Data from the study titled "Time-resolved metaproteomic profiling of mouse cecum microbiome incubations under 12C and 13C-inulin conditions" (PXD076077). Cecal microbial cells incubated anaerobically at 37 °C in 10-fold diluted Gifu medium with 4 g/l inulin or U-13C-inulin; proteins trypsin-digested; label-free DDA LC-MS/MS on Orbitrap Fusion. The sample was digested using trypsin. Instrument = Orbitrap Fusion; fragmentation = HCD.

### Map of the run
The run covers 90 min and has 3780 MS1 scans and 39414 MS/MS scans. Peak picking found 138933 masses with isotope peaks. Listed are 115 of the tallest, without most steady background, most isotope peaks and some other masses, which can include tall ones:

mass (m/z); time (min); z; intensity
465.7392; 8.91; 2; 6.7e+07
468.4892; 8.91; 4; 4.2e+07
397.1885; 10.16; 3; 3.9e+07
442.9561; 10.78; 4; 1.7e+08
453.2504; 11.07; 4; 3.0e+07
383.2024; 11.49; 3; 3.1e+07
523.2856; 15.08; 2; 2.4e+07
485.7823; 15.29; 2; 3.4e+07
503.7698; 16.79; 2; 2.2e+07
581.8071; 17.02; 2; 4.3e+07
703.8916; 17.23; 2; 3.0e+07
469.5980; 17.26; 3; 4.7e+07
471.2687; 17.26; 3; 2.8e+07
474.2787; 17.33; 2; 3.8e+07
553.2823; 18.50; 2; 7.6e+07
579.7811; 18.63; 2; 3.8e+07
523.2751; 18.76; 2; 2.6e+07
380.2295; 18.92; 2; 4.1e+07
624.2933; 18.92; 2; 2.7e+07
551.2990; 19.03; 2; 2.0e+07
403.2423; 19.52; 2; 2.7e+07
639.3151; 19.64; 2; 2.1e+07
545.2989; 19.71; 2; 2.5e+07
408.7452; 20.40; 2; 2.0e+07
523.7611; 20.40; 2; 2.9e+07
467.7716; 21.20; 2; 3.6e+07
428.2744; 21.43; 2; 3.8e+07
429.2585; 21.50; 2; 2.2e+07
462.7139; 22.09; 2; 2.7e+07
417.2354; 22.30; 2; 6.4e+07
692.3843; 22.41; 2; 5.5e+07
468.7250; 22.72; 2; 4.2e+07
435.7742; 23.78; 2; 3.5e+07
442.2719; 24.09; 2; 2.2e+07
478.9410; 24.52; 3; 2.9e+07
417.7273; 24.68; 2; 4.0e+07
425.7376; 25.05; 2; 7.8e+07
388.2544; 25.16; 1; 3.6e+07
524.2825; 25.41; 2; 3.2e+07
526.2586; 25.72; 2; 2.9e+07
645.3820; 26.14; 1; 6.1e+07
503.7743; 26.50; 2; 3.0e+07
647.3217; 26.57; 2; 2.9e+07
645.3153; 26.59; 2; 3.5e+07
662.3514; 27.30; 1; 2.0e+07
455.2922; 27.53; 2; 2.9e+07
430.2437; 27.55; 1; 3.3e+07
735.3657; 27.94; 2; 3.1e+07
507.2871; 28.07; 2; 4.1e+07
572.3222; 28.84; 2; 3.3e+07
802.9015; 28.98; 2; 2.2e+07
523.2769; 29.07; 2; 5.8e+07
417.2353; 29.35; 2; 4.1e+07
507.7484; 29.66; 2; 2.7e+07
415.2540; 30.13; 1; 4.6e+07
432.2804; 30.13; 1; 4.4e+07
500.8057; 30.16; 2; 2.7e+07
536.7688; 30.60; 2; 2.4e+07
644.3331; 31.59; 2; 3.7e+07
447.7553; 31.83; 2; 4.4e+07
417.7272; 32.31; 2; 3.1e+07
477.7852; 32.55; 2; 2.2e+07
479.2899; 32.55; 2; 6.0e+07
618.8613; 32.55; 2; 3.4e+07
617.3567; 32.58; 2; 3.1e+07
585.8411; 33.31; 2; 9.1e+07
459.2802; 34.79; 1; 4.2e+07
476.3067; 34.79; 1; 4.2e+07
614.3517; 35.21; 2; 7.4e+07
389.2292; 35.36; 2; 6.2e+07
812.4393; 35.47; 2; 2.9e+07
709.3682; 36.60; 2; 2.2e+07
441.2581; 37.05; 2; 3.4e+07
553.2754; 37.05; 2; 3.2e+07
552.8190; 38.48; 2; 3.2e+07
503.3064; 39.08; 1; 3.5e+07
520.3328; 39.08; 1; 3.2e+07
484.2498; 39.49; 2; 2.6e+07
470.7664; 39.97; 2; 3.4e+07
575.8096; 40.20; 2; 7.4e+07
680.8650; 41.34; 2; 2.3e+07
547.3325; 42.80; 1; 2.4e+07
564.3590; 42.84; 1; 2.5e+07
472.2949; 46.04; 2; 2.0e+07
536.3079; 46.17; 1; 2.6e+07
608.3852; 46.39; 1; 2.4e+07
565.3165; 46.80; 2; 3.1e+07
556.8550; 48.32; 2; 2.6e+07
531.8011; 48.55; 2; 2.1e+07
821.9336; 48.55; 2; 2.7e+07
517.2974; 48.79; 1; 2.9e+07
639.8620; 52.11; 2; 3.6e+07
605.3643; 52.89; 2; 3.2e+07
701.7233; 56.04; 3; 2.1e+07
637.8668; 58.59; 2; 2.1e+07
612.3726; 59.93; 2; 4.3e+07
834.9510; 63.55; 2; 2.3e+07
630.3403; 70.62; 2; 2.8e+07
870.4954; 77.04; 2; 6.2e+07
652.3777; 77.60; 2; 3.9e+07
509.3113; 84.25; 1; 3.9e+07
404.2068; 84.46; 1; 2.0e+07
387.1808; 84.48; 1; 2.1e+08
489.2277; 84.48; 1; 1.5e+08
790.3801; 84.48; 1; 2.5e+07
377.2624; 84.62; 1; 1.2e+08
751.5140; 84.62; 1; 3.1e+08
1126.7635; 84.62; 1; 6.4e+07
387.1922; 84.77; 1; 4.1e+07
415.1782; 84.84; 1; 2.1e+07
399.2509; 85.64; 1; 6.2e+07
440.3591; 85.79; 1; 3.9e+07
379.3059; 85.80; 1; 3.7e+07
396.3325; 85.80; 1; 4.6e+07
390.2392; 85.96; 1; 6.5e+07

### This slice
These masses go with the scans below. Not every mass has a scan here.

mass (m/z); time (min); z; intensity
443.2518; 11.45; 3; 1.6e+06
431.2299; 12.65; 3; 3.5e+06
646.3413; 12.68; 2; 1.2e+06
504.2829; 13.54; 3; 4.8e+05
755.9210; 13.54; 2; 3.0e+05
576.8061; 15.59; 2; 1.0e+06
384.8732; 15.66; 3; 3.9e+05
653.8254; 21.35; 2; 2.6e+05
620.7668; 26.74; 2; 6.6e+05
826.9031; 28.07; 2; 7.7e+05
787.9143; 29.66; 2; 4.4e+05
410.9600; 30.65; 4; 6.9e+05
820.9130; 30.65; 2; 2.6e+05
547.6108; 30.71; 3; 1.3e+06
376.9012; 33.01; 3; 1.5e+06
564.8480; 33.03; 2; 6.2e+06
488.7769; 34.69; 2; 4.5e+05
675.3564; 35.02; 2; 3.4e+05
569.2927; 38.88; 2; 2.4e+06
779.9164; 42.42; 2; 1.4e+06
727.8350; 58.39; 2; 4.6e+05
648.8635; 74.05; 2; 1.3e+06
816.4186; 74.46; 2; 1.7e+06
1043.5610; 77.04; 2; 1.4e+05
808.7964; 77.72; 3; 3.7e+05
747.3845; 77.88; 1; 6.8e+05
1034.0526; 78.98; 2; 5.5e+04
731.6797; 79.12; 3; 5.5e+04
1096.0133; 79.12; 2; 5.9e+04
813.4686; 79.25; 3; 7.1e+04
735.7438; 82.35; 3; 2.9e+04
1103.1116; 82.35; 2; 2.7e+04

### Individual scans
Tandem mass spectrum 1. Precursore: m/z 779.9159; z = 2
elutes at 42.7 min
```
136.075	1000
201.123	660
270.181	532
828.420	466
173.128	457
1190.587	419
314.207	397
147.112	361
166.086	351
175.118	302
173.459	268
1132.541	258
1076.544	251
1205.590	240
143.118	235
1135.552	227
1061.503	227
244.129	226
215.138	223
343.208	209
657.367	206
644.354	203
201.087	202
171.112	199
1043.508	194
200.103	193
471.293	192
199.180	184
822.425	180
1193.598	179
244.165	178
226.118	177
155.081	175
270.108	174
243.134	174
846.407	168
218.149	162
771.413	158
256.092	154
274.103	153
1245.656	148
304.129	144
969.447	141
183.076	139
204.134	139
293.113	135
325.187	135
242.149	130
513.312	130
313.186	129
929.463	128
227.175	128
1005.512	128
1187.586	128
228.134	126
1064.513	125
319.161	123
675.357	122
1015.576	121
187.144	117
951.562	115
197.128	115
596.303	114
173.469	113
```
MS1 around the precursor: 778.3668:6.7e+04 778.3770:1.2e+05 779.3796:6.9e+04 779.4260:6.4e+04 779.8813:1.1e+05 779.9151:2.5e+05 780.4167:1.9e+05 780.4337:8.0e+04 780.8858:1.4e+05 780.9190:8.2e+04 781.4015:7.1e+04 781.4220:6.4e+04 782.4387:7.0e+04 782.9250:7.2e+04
Matched peaks:
m/z 173.13: a2
m/z 175.12: y1
m/z 201.12: b2
m/z 242.15: int. VAA
m/z 314.21: b3
m/z 513.31: y5
m/z 644.35: y6
m/z 846.41: y8
m/z 1061.50: y10
m/z 1132.54: y11
Sequence: TVLIANTSDMPVAAR
Reliability: 0.99
Close rivals: n/a

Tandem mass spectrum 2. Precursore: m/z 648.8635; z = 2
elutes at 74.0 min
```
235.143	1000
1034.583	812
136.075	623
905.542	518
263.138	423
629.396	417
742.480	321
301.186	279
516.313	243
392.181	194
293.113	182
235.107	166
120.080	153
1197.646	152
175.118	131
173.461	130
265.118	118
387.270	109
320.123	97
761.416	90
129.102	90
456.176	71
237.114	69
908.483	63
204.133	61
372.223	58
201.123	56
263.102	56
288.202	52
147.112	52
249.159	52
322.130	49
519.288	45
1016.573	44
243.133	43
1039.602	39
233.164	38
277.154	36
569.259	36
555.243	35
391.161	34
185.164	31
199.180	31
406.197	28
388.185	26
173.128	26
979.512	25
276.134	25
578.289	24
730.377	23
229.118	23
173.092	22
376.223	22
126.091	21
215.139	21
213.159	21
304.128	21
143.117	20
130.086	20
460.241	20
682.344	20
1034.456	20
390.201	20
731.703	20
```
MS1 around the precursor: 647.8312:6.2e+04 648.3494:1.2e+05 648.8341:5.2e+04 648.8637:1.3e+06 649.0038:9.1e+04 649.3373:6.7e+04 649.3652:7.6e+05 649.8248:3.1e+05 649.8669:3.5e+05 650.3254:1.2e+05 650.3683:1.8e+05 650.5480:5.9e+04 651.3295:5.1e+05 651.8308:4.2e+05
Matched peaks:
m/z 136.08: Imm-Y
m/z 175.12: y1
m/z 201.12: int. DI-CO
m/z 215.14: int. LE-CO
m/z 229.12: int. DI
m/z 235.14: a2
m/z 243.13: int. LE
m/z 249.16: int. YI-CO
m/z 263.14: b2
m/z 277.15: int. YI
m/z 288.20: y2
m/z 376.22: b3
m/z 388.19: int. YLE-H2O
m/z 406.20: int. YLE
m/z 516.31: y4
m/z 1016.57: y8-H2O
m/z 1034.58: y8
m/z 1197.65: y9
Sequence: VYIYLEDILR
Reliability: 0.65
Close rivals: n/a

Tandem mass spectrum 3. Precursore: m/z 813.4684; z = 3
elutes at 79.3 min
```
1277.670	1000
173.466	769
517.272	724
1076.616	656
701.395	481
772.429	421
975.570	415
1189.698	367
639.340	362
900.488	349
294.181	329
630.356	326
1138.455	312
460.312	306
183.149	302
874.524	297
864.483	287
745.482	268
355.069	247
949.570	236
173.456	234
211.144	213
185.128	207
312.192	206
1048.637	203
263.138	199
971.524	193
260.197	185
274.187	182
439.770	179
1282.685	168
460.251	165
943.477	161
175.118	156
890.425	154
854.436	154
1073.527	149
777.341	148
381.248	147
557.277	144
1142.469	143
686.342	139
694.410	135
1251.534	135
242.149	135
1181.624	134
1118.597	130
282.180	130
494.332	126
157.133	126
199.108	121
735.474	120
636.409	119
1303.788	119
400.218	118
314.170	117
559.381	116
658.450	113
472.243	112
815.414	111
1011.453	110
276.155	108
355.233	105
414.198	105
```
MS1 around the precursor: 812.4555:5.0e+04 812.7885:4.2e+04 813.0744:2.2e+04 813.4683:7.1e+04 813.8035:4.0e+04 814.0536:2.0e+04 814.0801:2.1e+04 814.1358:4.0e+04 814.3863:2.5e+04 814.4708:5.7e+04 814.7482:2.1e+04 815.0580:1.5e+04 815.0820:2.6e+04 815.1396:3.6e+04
Matched peaks: no ion series assigned
Sequence: no reliable match

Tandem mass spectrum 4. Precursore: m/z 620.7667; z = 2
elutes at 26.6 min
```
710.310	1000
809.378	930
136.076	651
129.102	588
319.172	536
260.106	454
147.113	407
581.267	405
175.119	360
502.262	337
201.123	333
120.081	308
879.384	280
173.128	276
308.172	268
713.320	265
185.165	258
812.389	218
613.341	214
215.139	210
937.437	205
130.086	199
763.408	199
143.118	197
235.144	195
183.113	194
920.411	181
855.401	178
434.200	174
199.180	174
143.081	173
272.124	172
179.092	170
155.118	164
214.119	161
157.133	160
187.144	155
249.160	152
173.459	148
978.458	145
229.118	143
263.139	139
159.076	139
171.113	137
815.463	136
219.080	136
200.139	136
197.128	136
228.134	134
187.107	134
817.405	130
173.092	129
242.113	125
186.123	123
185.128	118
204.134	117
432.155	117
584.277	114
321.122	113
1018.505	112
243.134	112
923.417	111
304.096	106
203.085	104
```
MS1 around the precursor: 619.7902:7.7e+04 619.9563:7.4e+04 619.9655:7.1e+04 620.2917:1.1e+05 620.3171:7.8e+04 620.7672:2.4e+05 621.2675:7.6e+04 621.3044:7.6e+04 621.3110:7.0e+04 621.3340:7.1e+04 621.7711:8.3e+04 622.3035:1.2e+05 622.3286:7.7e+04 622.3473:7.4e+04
Matched peaks:
m/z 120.08: Imm-F
m/z 175.12: y1
m/z 304.10: b3
m/z 319.17: y3
m/z 432.16: b4
m/z 434.20: y4
m/z 581.27: y5
m/z 710.31: y6
m/z 809.38: y7
m/z 920.41: y8-NH3
m/z 937.44: y8
Sequence: GDMQVEFDGSR
Reliability: 0.99
Close rivals: n/a

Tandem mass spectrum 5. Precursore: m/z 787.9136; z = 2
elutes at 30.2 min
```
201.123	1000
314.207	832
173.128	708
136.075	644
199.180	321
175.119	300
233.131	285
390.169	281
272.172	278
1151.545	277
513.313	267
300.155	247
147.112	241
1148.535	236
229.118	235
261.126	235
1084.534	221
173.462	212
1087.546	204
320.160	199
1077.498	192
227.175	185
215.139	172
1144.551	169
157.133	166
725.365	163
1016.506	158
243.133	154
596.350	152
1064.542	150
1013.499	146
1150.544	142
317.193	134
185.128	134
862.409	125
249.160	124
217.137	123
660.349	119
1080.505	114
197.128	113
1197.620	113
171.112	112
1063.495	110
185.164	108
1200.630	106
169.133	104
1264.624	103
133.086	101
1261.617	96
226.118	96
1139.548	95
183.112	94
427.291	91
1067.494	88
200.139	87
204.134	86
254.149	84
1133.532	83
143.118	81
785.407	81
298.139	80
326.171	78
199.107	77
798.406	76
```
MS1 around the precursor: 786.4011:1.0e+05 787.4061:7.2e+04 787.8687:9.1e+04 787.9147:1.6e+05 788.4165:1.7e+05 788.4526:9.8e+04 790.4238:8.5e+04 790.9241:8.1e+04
Relative to scan 1, the neutral mass is about 16.00 Da heavier. The peaks in common include scan 1's b2, b3, y1 and y5. Shifted by that mass: scan 1's y6 to 660.35, y8 to 862.41, y10 to 1077.50, y11 to 1148.54.
Matched peaks:
m/z 173.13: a2
m/z 175.12: y1
m/z 183.11: b2-H2O
m/z 201.12: b2
m/z 314.21: b3
m/z 317.19: y3
m/z 427.29: b4
m/z 513.31: y5
m/z 596.35: y6-CH4SO
m/z 660.35: y6
m/z 798.41: y8-CH4SO
m/z 862.41: y8
m/z 1013.50: y10-CH4SO
m/z 1077.50: y10
m/z 1084.53: y11-CH4SO
m/z 1148.54: y11
m/z 1197.62: y12-CH4SO
m/z 1261.62: y12
Sequence: TVLIANTSDM(ox)PVAAR
Reliability: 0.99
Close rivals: n/a

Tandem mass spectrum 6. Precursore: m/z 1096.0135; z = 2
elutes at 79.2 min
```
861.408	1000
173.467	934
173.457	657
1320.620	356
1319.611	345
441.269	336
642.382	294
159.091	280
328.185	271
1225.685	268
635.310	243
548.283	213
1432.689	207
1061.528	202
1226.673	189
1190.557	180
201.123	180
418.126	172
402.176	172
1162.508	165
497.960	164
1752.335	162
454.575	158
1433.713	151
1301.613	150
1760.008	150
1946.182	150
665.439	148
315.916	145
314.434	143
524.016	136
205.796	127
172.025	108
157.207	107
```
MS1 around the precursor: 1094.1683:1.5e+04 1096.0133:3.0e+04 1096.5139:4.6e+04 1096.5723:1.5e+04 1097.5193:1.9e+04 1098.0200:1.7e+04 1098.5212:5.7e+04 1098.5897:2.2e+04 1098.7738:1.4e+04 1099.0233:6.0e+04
Matched peaks:
m/z 159.09: Imm-W
m/z 402.18: b3
m/z 548.28: y4
m/z 635.31: y5
m/z 861.41: y7
m/z 1061.53: y9
m/z 1190.56: y10
m/z 1301.61: y11-H2O
m/z 1319.61: y11
m/z 1320.62: y11 M+1
m/z 1432.69: y12
Sequence: QSWIDEIEESLPESPFER
Reliability: 0.90
Close rivals: n/a

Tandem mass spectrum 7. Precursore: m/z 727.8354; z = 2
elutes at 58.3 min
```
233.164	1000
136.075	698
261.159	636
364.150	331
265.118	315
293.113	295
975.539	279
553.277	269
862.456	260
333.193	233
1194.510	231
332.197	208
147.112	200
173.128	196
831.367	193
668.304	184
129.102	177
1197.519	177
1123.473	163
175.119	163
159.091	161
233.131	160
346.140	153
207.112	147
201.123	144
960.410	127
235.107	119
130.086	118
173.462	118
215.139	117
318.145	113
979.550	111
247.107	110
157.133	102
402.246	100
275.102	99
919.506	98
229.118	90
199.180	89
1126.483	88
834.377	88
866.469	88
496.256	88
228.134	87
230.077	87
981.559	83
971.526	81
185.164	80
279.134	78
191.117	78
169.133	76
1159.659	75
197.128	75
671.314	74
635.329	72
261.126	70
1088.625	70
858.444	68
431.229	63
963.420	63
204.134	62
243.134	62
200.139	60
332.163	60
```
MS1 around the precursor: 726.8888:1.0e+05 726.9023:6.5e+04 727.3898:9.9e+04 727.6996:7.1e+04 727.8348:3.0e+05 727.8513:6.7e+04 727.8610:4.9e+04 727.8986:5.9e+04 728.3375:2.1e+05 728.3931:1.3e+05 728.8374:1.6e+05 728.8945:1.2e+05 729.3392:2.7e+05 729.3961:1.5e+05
Matched peaks:
m/z 129.10: y1-H2O
m/z 130.09: y1-NH3
m/z 136.08: Imm-Y
m/z 147.11: y1
m/z 159.09: Imm-W
m/z 207.11: int. AY-CO
m/z 233.16: a2
m/z 235.11: int. AY
m/z 261.16: b2
m/z 265.12: int. YE-CO
m/z 275.10: int. YE-H2O
m/z 293.11: int. YE
m/z 332.20: b3
m/z 333.19: y2
m/z 346.14: int. AYE-H2O
m/z 364.15: int. AYE
m/z 496.26: y3
m/z 553.28: y4
m/z 668.30: y5
m/z 831.37: y6
m/z 960.41: y7
m/z 1123.47: y8
m/z 1194.51: y9
Sequence: IFAYEYN(deam)GYWK
Reliability: 0.50
Close rivals: LFAYEYN(deam)GYWK (confidence 0.50)
I/L variants: identical fragment masses.

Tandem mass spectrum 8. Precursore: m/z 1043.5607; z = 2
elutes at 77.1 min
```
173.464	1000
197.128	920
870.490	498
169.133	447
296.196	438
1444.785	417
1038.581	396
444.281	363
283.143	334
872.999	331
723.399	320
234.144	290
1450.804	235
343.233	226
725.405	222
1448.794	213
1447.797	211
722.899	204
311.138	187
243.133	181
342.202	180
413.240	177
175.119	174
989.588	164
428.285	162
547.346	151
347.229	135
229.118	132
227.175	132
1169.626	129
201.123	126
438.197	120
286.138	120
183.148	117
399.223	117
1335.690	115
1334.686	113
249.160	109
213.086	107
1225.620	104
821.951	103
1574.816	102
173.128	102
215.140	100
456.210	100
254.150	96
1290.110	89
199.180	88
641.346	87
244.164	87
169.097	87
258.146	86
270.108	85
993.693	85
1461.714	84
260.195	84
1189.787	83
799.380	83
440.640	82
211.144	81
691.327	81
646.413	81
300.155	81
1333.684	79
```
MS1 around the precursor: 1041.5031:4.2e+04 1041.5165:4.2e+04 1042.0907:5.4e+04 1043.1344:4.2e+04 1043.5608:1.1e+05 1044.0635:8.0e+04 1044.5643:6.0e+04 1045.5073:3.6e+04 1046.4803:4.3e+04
Matched peaks:
m/z 199.18: a2
m/z 227.18: b2
m/z 260.20: y2
m/z 342.20: b3
m/z 347.23: y3
m/z 413.24: b4
m/z 444.28: y4
m/z 870.49: y8
m/z 1038.58: y10
m/z 1169.63: y11
m/z 1461.71: y13
m/z 1574.82: y14
Sequence: LLDAVLEYMPAPTDIPSIK
Reliability: 0.99
Close rivals: n/a

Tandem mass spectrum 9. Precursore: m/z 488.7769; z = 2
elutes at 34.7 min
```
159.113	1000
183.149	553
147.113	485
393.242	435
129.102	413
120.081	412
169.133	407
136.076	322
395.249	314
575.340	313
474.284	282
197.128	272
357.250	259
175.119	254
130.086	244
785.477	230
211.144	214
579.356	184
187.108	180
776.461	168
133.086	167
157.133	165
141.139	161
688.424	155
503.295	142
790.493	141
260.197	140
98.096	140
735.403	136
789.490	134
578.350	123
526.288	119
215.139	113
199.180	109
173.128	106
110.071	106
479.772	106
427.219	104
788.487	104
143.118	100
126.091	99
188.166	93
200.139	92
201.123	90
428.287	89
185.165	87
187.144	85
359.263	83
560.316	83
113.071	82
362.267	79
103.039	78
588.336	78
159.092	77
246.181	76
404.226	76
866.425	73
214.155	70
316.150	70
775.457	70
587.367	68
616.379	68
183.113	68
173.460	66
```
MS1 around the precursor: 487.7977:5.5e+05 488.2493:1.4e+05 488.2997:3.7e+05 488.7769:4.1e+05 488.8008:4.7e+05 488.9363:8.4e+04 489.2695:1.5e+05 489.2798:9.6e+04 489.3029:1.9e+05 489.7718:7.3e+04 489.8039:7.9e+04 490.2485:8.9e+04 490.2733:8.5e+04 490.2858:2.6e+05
Matched peaks:
m/z 120.08: Imm-F
m/z 129.10: y1-H2O
m/z 130.09: y1-NH3
m/z 143.12: a2
m/z 147.11: y1
m/z 214.16: a3
m/z 260.20: y2
m/z 359.26: y3
m/z 479.77: p-H2O++
m/z 588.34: y5
m/z 735.40: y6
Sequence: IGAFDNVIK
Reliability: 0.85
Close rivals: n/a

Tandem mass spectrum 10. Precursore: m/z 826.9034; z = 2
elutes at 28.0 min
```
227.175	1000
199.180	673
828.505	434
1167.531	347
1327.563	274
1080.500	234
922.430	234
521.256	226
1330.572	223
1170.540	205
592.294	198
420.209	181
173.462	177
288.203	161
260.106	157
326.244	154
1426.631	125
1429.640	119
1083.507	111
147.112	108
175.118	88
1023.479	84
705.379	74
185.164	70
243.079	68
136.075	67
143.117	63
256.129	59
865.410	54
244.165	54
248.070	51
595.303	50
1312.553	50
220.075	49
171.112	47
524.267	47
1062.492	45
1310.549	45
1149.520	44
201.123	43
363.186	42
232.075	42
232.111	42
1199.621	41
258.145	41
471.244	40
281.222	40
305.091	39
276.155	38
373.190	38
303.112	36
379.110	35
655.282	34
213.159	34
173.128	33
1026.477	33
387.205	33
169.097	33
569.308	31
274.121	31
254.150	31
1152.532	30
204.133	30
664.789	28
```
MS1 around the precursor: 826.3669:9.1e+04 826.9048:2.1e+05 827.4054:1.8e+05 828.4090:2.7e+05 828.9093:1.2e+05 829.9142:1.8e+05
Matched peaks:
m/z 147.11: y1
m/z 185.16: int. LV-CO
m/z 199.18: a2
m/z 213.16: int. LV
m/z 220.08: int. C(cam)S-CO
m/z 227.18: b2
m/z 232.11: int. VC(cam)-CO
m/z 248.07: int. C(cam)S
m/z 258.15: y2-H2O
m/z 260.11: int. VC(cam)
m/z 274.12: int. C(cam)I
m/z 276.16: y2
m/z 305.09: int. C(cam)SG
m/z 326.24: b3
m/z 363.19: y3
m/z 373.19: int. LVC(cam)
m/z 420.21: y4
m/z 521.26: y5
m/z 592.29: y6
m/z 655.28: y13-H2O++
m/z 705.38: y7
m/z 865.41: y8
m/z 922.43: y9
m/z 1023.48: y10
m/z 1062.49: y11-H2O
m/z 1080.50: y11
m/z 1149.52: y12-H2O
m/z 1167.53: y12
m/z 1327.56: y13
m/z 1426.63: y14
Sequence: ILVC(cam)SGTGC(cam)IATGSEK
Reliability: 0.99
Close rivals: n/a

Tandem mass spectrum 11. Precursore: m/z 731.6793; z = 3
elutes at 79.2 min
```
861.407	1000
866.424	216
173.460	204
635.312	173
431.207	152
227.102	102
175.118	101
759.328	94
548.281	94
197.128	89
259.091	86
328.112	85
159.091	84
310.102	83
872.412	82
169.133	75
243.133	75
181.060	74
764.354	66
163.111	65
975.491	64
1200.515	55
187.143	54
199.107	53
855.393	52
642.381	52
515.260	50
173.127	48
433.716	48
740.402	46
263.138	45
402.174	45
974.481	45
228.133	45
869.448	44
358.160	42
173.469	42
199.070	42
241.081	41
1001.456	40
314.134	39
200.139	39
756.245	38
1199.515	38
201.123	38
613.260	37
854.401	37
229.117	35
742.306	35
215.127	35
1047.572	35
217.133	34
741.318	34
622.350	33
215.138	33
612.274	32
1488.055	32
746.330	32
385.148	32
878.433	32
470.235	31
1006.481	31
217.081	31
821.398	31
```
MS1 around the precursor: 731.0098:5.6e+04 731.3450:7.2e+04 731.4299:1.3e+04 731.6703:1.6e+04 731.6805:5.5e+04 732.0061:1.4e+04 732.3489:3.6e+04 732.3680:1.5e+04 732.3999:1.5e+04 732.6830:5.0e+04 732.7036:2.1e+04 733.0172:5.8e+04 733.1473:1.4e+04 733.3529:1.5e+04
Matched peaks:
m/z 159.09: Imm-W
m/z 173.13: int. SL-CO
m/z 175.12: y1
m/z 199.07: b2-NH3
m/z 199.11: int. PE-CO
m/z 201.12: int. SL
m/z 215.14: int. EI-CO
m/z 217.08: int. ES
m/z 227.10: int. PE
m/z 229.12: int. ID
m/z 241.08: int. EE-H2O
m/z 243.13: int. EI
m/z 259.09: int. EE
m/z 314.13: int. PES
m/z 358.16: int. IDE
m/z 385.15: b3-NH3
m/z 402.17: b3
m/z 431.21: y7++
m/z 515.26: b4
m/z 548.28: y4
m/z 612.27: b5-H2O
m/z 613.26: b5-NH3
m/z 635.31: y5
m/z 741.32: b6-H2O
m/z 742.31: b6-NH3
m/z 759.33: b6
m/z 764.35: y6
m/z 854.40: b7-H2O
m/z 855.39: b7-NH3
m/z 861.41: y7
m/z 872.41: b7
m/z 1001.46: b8
m/z 1199.52: b10-H2O
m/z 1200.52: b10-H2O M+1
Sequence: QSWIDEIEESLPESPFER via the M+2 peak
Reliability: 0.99
Close rivals: n/a

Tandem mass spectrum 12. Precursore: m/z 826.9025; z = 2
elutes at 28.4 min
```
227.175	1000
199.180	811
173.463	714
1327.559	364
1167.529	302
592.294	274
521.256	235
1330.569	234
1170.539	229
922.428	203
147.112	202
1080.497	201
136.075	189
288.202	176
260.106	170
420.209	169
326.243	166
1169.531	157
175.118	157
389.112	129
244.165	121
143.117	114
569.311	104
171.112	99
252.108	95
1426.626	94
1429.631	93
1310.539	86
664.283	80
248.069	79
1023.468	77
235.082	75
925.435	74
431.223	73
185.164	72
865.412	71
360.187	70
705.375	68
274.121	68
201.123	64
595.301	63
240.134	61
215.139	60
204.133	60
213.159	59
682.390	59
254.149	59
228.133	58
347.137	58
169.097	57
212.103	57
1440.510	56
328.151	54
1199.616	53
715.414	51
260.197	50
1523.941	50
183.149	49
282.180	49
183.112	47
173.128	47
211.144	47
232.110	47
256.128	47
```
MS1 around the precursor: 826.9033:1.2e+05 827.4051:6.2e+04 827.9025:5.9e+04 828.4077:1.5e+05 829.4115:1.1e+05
Same precursor as scan 10 and at about the same time. The peaks in common include that scan's y7, y8, y9, y10, y11, y12, y13 and y14.
Matched peaks:
m/z 147.11: y1
m/z 185.16: int. LV-CO
m/z 199.18: a2
m/z 213.16: int. LV
m/z 227.18: b2
m/z 232.11: int. VC(cam)-CO
m/z 248.07: int. C(cam)S
m/z 260.11: int. VC(cam)
m/z 274.12: int. C(cam)I
m/z 326.24: b3
m/z 347.14: int. VC(cam)S
m/z 420.21: y4
m/z 521.26: y5
m/z 592.29: y6
m/z 664.28: y13++
m/z 705.38: y7
m/z 865.41: y8
m/z 922.43: y9
m/z 1023.47: y10
m/z 1080.50: y11
m/z 1167.53: y12
m/z 1310.54: y13-NH3
m/z 1327.56: y13
m/z 1426.63: y14
Sequence: ILVC(cam)SGTGC(cam)IATGSEK
Reliability: 0.99
Close rivals: n/a

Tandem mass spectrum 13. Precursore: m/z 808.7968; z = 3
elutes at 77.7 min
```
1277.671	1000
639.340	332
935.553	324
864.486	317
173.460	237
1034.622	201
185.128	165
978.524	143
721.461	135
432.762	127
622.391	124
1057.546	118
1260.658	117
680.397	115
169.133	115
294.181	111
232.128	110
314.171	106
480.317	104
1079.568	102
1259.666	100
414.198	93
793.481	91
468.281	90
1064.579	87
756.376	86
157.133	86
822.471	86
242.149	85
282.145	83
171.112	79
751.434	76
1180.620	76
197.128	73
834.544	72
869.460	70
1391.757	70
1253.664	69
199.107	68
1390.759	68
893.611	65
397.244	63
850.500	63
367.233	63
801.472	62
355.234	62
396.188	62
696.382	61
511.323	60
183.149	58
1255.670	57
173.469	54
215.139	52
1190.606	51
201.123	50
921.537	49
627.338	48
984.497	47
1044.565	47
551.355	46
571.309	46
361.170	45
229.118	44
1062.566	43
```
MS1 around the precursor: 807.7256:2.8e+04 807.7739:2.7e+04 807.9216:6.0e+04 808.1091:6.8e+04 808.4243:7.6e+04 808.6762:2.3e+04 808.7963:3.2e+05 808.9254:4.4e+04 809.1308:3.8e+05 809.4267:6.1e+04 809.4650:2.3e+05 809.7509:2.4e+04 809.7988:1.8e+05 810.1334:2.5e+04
Matched peaks:
m/z 157.13: a2
m/z 171.11: int. IG
m/z 185.13: b2
m/z 199.11: int. PT
m/z 242.15: int. LAG
m/z 294.18: y2
m/z 314.17: b3
m/z 355.23: int. LAGI
m/z 361.17: int. TSTA
m/z 367.23: int. PIGV
m/z 414.20: int. PTTN
m/z 480.32: int. PIGVL
m/z 551.36: int. PIGVLA
m/z 571.31: int. PTSTAI
m/z 639.34: y12++
m/z 680.40: b7
m/z 793.48: b8
m/z 864.49: y8
m/z 921.54: b10
m/z 978.52: y9
m/z 1034.62: b11
m/z 1079.57: y10
m/z 1180.62: y11
m/z 1259.67: y12-H2O
m/z 1277.67: y12
m/z 1390.76: y13
m/z 1391.76: y13 M+1
Sequence: IAEPIGVLAGIIPTTNPTSTAIFK
Reliability: 0.50
Close rivals: IAEPIGVIAAVIPTTNPTSTAIFK (confidence 0.35)
Another sequence also explains some of the peaks.

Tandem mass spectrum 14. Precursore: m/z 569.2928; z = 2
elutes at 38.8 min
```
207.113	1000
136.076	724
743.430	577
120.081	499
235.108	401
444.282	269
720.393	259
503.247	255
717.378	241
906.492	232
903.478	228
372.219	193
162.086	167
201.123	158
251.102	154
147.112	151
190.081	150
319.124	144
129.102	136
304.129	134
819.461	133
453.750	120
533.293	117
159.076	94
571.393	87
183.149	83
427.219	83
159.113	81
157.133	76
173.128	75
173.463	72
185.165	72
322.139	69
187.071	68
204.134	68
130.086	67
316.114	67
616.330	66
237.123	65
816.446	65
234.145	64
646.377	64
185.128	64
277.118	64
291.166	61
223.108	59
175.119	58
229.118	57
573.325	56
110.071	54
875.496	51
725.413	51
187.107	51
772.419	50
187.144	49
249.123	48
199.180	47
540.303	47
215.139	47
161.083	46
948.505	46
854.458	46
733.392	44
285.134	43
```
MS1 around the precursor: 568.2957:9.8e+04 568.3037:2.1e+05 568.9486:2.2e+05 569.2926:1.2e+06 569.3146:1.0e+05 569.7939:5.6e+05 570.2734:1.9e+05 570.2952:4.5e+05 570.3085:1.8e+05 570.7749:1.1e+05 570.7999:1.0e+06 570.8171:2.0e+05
Matched peaks:
m/z 120.08: Imm-F
m/z 129.10: y1-H2O
m/z 130.09: y1-NH3
m/z 147.11: y1
m/z 207.11: a2
m/z 234.15: y2
m/z 235.11: b2
m/z 291.17: y3
m/z 304.13: b3-H2O
m/z 322.14: b3
m/z 427.22: int. TLPD
m/z 503.25: y5
m/z 616.33: y6
m/z 717.38: y7
m/z 816.45: y8
m/z 903.48: y9
Sequence: SFSVTLPDGSK
Reliability: 0.99
Close rivals: n/a

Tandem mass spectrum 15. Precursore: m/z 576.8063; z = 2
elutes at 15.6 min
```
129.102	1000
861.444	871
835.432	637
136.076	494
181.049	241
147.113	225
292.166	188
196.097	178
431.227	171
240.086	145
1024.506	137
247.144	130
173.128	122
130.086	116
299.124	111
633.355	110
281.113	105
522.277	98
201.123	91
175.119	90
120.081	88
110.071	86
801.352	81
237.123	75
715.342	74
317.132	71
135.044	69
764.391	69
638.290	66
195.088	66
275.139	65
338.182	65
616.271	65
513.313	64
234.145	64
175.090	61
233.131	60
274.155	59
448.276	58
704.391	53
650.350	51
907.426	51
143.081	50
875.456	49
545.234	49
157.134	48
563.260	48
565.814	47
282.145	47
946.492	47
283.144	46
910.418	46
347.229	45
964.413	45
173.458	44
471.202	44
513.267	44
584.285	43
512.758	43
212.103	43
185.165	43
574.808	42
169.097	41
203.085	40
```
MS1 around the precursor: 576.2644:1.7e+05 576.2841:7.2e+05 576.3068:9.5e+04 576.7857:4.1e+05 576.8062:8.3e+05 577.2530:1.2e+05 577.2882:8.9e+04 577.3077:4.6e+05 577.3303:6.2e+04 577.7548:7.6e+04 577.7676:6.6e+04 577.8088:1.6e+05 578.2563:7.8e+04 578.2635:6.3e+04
Matched peaks:
m/z 120.08: Imm-F
m/z 129.10: y1-H2O
m/z 130.09: y1-NH3
m/z 136.08: Imm-Y
m/z 147.11: y1
m/z 274.16: b2-H2O
m/z 275.14: b2-NH3
m/z 292.17: b2
m/z 431.23: y8++
m/z 512.76: y9++
m/z 545.23: int. PNGFE
m/z 616.27: int. PNGFEA
m/z 650.35: y6
m/z 764.39: y7
m/z 861.44: y8
m/z 907.43: b8
m/z 1024.51: y9
Sequence: KYPNGFEAVK
Reliability: 0.99
Close rivals: n/a

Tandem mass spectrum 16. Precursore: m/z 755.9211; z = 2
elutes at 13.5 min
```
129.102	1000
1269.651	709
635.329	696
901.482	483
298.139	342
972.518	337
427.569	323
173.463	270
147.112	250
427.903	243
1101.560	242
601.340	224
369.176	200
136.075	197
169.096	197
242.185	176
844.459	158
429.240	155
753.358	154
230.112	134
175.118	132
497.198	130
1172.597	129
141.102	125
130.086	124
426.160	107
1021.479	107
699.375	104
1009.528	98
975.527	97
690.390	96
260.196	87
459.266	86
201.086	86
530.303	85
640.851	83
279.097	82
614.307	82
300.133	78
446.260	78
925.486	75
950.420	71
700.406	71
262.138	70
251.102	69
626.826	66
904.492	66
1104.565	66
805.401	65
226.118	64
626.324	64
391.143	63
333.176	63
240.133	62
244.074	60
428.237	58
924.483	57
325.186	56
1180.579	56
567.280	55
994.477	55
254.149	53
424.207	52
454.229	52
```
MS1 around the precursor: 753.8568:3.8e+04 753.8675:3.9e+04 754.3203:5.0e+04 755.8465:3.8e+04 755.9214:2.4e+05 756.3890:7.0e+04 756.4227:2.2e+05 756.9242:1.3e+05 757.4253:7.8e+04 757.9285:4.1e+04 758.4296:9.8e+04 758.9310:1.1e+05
Matched peaks:
m/z 175.12: y1
m/z 242.19: b2
m/z 298.14: int. PAE
m/z 369.18: int. PAEA
m/z 459.27: y5
m/z 530.30: y6
m/z 601.34: y7
m/z 626.32: y15-H2O++
m/z 626.83: y15-H2O++ M+1
m/z 635.33: y15++
m/z 699.38: y16++
m/z 700.41: y8
m/z 844.46: y10
m/z 901.48: y11
m/z 972.52: y12
m/z 1101.56: y13
m/z 1172.60: y14
m/z 1269.65: y15
Sequence: LKPAEAGSGVAAGGAVR
Reliability: 0.99
Close rivals: n/a

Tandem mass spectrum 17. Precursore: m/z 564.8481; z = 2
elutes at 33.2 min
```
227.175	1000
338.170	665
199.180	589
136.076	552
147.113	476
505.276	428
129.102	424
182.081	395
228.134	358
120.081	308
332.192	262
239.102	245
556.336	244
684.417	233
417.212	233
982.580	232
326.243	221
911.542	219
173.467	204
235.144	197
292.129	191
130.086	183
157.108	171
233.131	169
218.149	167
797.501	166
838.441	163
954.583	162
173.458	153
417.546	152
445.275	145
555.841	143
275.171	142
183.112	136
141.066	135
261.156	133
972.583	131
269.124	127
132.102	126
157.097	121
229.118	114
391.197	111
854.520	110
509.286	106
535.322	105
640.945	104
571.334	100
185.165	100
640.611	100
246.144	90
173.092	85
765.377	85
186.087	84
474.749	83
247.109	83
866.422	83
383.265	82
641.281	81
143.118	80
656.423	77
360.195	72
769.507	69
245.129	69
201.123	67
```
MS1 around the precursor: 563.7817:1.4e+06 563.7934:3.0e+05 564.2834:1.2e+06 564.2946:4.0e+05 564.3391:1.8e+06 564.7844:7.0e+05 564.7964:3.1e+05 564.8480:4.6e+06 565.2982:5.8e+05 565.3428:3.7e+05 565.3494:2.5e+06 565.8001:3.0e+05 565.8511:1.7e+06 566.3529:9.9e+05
Matched peaks:
m/z 120.08: Imm-F
m/z 129.10: y1-H2O
m/z 130.09: y1-NH3
m/z 147.11: y1
m/z 186.09: int. GGA
m/z 201.12: y2-NH3
m/z 218.15: y2
m/z 228.13: int. LGG
m/z 275.17: y3
m/z 332.19: y4
m/z 445.28: y5
m/z 555.84: p-H2O++
m/z 556.34: p-NH3++
m/z 571.33: b5
m/z 656.42: a6
m/z 684.42: b6
m/z 769.51: a7
m/z 797.50: b7
m/z 854.52: b8
m/z 911.54: b9
m/z 954.58: a10
m/z 972.58: y10
m/z 982.58: b10
Sequence: RPFVAILGGAK
Reliability: 0.99
Close rivals: n/a

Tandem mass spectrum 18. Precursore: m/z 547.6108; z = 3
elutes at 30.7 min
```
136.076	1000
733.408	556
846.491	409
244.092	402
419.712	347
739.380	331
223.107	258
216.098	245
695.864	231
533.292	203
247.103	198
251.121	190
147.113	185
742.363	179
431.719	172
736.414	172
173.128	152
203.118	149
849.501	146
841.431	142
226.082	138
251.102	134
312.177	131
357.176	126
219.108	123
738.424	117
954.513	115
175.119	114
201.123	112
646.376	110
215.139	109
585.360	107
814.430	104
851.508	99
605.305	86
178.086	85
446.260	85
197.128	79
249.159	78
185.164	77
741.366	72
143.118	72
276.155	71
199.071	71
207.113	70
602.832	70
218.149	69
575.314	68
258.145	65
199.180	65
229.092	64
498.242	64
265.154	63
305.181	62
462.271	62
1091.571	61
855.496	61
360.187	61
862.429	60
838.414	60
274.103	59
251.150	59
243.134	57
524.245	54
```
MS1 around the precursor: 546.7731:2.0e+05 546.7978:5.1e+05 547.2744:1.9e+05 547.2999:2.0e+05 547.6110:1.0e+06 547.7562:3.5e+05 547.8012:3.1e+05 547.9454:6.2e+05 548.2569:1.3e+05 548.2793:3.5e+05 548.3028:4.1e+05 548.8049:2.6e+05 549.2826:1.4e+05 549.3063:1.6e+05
Matched peaks:
m/z 136.08: Imm-Y
m/z 147.11: y1
m/z 201.12: y2-NH3
m/z 218.15: y2
m/z 223.11: a2
m/z 251.10: b2
m/z 274.10: int. SGE
m/z 305.18: y3
m/z 602.83: y10++
m/z 605.31: y5
m/z 695.86: y12++
m/z 739.38: y13++
m/z 742.36: y6
m/z 841.43: y7
m/z 954.51: y8
m/z 1091.57: y9
Sequence: YSGELHLVHWNSAK
Reliability: 0.99
Close rivals: n/a

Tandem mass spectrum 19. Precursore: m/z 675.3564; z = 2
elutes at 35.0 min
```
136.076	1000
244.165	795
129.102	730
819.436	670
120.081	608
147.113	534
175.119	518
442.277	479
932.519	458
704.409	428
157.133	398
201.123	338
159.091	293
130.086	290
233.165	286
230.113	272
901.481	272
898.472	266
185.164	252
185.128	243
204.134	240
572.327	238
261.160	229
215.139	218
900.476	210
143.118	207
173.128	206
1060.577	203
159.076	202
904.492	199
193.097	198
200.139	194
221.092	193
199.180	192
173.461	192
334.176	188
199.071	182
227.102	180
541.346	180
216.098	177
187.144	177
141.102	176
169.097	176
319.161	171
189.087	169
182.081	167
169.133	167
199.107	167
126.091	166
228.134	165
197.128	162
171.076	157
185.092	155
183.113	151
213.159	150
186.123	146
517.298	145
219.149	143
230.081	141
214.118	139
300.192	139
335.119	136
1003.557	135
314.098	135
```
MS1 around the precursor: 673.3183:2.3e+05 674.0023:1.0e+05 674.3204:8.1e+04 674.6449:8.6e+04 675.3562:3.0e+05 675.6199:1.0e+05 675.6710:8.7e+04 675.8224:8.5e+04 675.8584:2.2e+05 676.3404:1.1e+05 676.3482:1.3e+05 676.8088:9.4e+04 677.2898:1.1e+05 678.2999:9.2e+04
Matched peaks:
m/z 136.08: Imm-Y
m/z 171.08: b2-H2O
m/z 175.12: y1
m/z 189.09: b2
m/z 230.11: int. TGA
m/z 442.28: y4
m/z 541.35: y5
m/z 704.41: y6
m/z 819.44: y7
m/z 932.52: y8
m/z 1003.56: y9
m/z 1060.58: y10
Sequence: TSTGAIDYVPVAR
Reliability: 0.99
Close rivals: n/a

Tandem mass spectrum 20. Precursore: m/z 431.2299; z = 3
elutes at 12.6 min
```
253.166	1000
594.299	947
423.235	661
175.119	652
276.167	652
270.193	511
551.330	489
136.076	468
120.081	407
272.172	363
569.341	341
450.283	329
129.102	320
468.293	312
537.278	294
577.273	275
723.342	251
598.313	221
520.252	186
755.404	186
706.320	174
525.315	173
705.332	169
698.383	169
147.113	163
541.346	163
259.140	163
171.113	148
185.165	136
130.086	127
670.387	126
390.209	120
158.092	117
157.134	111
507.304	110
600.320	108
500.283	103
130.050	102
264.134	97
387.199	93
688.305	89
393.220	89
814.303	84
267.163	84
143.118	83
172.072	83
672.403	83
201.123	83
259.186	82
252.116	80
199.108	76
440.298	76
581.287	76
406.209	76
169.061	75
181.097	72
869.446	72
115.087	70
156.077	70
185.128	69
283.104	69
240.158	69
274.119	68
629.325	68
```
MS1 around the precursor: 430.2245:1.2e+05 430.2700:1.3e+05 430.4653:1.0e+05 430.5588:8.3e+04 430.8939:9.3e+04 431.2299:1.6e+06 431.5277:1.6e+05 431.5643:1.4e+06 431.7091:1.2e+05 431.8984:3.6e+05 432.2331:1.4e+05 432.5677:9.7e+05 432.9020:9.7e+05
Matched peaks:
m/z 120.08: Imm-F
m/z 158.09: y1-NH3
m/z 171.11: int. PT-CO
m/z 172.07: int. GN
m/z 175.12: y1
m/z 181.10: int. PT-H2O
m/z 199.11: int. PT
m/z 253.17: b2-NH3
m/z 259.14: y2-NH3
m/z 270.19: b2
m/z 276.17: y2
m/z 406.21: y3-NH3
m/z 423.24: y3
m/z 440.30: a4
m/z 450.28: b4-H2O
m/z 468.29: b4
m/z 520.25: y4-NH3
m/z 537.28: y4
m/z 541.35: a5
m/z 551.33: b5-H2O
m/z 569.34: b5
m/z 577.27: y5-NH3
m/z 581.29: y10-NH3++
m/z 594.30: y5
m/z 670.39: a6
m/z 698.38: b6
m/z 705.33: y6-H2O
m/z 706.32: y6-NH3
m/z 723.34: y6
m/z 755.40: b7
m/z 869.45: b8
Sequence: LRPTTEGNFTR
Reliability: 0.99
Close rivals: n/a

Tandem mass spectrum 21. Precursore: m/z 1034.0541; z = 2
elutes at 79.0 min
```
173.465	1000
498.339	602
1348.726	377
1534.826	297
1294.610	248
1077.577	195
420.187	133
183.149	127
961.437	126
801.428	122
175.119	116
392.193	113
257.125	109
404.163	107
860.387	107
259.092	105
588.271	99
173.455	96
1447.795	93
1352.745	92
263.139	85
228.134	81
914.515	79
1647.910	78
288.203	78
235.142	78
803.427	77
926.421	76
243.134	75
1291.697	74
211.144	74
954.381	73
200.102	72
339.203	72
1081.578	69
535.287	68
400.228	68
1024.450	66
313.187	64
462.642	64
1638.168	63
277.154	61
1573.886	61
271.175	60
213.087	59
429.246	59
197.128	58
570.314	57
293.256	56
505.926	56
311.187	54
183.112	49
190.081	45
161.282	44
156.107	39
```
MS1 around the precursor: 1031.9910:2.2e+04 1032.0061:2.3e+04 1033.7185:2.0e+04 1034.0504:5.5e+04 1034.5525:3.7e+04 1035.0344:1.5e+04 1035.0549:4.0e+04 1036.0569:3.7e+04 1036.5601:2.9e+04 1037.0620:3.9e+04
Matched peaks:
m/z 175.12: y1
m/z 257.13: b3
m/z 271.18: y2-NH3
m/z 288.20: y2
m/z 392.19: a4
m/z 420.19: b4
m/z 498.34: y4
m/z 801.43: y7
m/z 914.52: y8
m/z 1077.58: y9
m/z 1291.70: y11
m/z 1348.73: y12
m/z 1447.80: y13
m/z 1534.83: y14
m/z 1647.91: y15
Sequence: AANYLSVGTLYLMGDPLLR
Reliability: 0.98
Close rivals: n/a

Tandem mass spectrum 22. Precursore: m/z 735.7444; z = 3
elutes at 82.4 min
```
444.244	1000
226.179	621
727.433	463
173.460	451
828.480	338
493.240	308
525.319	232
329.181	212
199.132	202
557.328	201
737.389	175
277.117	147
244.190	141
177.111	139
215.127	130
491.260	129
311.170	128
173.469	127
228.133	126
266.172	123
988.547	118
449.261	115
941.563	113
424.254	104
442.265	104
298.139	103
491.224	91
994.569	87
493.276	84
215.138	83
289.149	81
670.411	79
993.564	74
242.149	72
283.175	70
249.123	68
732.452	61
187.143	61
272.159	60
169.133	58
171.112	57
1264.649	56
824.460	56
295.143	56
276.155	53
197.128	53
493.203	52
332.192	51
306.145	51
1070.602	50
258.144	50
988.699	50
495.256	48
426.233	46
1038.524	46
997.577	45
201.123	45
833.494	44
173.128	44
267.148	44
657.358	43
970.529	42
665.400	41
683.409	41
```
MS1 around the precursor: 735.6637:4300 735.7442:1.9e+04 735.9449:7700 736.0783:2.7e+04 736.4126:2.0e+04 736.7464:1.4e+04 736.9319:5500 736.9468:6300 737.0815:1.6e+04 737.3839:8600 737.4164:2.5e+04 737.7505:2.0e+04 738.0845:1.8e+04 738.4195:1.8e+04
Matched peaks:
m/z 171.11: int. GI
m/z 187.14: int. TI-CO
m/z 197.13: int. TI-H2O
m/z 215.14: int. TI
m/z 228.13: b2
m/z 242.15: int. LQ
m/z 249.12: int. FE-CO
m/z 258.14: y2-H2O
m/z 267.15: int. FF-CO
m/z 272.16: int. LTG
m/z 276.16: y2
m/z 277.12: int. FE
m/z 295.14: int. FF
m/z 298.14: int. PAE
m/z 306.15: int. SAF
m/z 311.17: b3-H2O
m/z 329.18: b3
m/z 424.25: b4-H2O
m/z 426.23: y4-H2O
m/z 442.27: b4
m/z 444.24: y4
m/z 557.33: y5
m/z 665.40: b6-H2O
m/z 670.41: y6
m/z 683.41: b6
m/z 727.43: y7
m/z 828.48: y8
m/z 941.56: y9
m/z 970.53: b9-H2O
m/z 988.55: b9
m/z 1070.60: y10
m/z 1264.65: b11
Sequence: INTILQSAFFELTGIIPAEK
Reliability: 0.99
Close rivals: n/a

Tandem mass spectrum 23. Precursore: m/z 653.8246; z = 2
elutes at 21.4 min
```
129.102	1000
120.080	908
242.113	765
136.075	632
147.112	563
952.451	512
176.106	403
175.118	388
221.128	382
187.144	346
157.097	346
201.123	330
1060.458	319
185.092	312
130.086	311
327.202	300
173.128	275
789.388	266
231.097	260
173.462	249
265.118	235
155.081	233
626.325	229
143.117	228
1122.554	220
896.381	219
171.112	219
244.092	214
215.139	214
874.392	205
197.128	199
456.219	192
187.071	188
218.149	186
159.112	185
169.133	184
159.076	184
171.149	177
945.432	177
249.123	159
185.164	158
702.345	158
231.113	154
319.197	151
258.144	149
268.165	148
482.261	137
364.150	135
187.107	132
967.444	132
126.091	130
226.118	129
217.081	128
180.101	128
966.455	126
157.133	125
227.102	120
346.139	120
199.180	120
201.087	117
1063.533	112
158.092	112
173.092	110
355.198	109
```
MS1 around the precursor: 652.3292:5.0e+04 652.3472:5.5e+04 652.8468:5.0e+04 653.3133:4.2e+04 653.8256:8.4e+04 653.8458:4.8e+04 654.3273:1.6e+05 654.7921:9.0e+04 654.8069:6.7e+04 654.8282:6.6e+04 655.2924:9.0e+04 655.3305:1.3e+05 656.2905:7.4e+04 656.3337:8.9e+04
Matched peaks:
m/z 129.10: y1-H2O
m/z 130.09: y1-NH3
m/z 136.08: Imm-Y
m/z 147.11: y1
m/z 157.10: a2
m/z 185.09: b2
m/z 242.11: b3
m/z 268.17: int. PGI
m/z 327.20: a4
m/z 355.20: b4
m/z 456.22: y4
m/z 626.33: y6
m/z 789.39: y7
m/z 952.45: y8
m/z 1122.55: y10
Sequence: SPGIYYGIGHDK
Reliability: 0.99
Close rivals: n/a

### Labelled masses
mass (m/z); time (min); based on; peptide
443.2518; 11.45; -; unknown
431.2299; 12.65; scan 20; LRPTTEGNFTR
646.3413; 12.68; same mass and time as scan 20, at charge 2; LRPTTEGNFTR
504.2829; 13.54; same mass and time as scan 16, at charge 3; LKPAEAGSGVAAGGAVR
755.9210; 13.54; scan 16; LKPAEAGSGVAAGGAVR
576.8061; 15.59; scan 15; KYPNGFEAVK
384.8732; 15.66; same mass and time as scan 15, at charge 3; KYPNGFEAVK
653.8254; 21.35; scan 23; SPGIYYGIGHDK
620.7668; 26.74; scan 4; GDMQVEFDGSR
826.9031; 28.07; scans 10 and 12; ILVC(cam)SGTGC(cam)IATGSEK
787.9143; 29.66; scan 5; TVLIANTSDM(ox)PVAAR
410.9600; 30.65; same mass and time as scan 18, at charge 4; YSGELHLVHWNSAK
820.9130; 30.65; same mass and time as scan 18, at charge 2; YSGELHLVHWNSAK
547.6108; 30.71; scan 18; YSGELHLVHWNSAK
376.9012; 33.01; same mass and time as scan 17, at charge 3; RPFVAILGGAK
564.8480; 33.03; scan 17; RPFVAILGGAK
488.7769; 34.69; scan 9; IGAFDNVIK
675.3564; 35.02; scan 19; TSTGAIDYVPVAR
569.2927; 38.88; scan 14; SFSVTLPDGSK
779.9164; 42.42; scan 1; TVLIANTSDMPVAAR
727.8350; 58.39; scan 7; IFAYEYN(deam)GYWK (I or L uncertain)
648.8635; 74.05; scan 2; VYIYLEDILR (uncertain)
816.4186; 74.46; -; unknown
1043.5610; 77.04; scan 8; LLDAVLEYMPAPTDIPSIK
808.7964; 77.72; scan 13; IAEPIGVLAGIIPTTNPTSTAIFK (uncertain)
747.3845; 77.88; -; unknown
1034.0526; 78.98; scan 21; AANYLSVGTLYLMGDPLLR
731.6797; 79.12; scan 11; QSWIDEIEESLPESPFER via the M+2 peak
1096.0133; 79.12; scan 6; QSWIDEIEESLPESPFER
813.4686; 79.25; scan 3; unknown
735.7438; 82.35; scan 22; INTILQSAFFELTGIIPAEK
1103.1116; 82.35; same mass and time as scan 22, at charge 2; INTILQSAFFELTGIIPAEK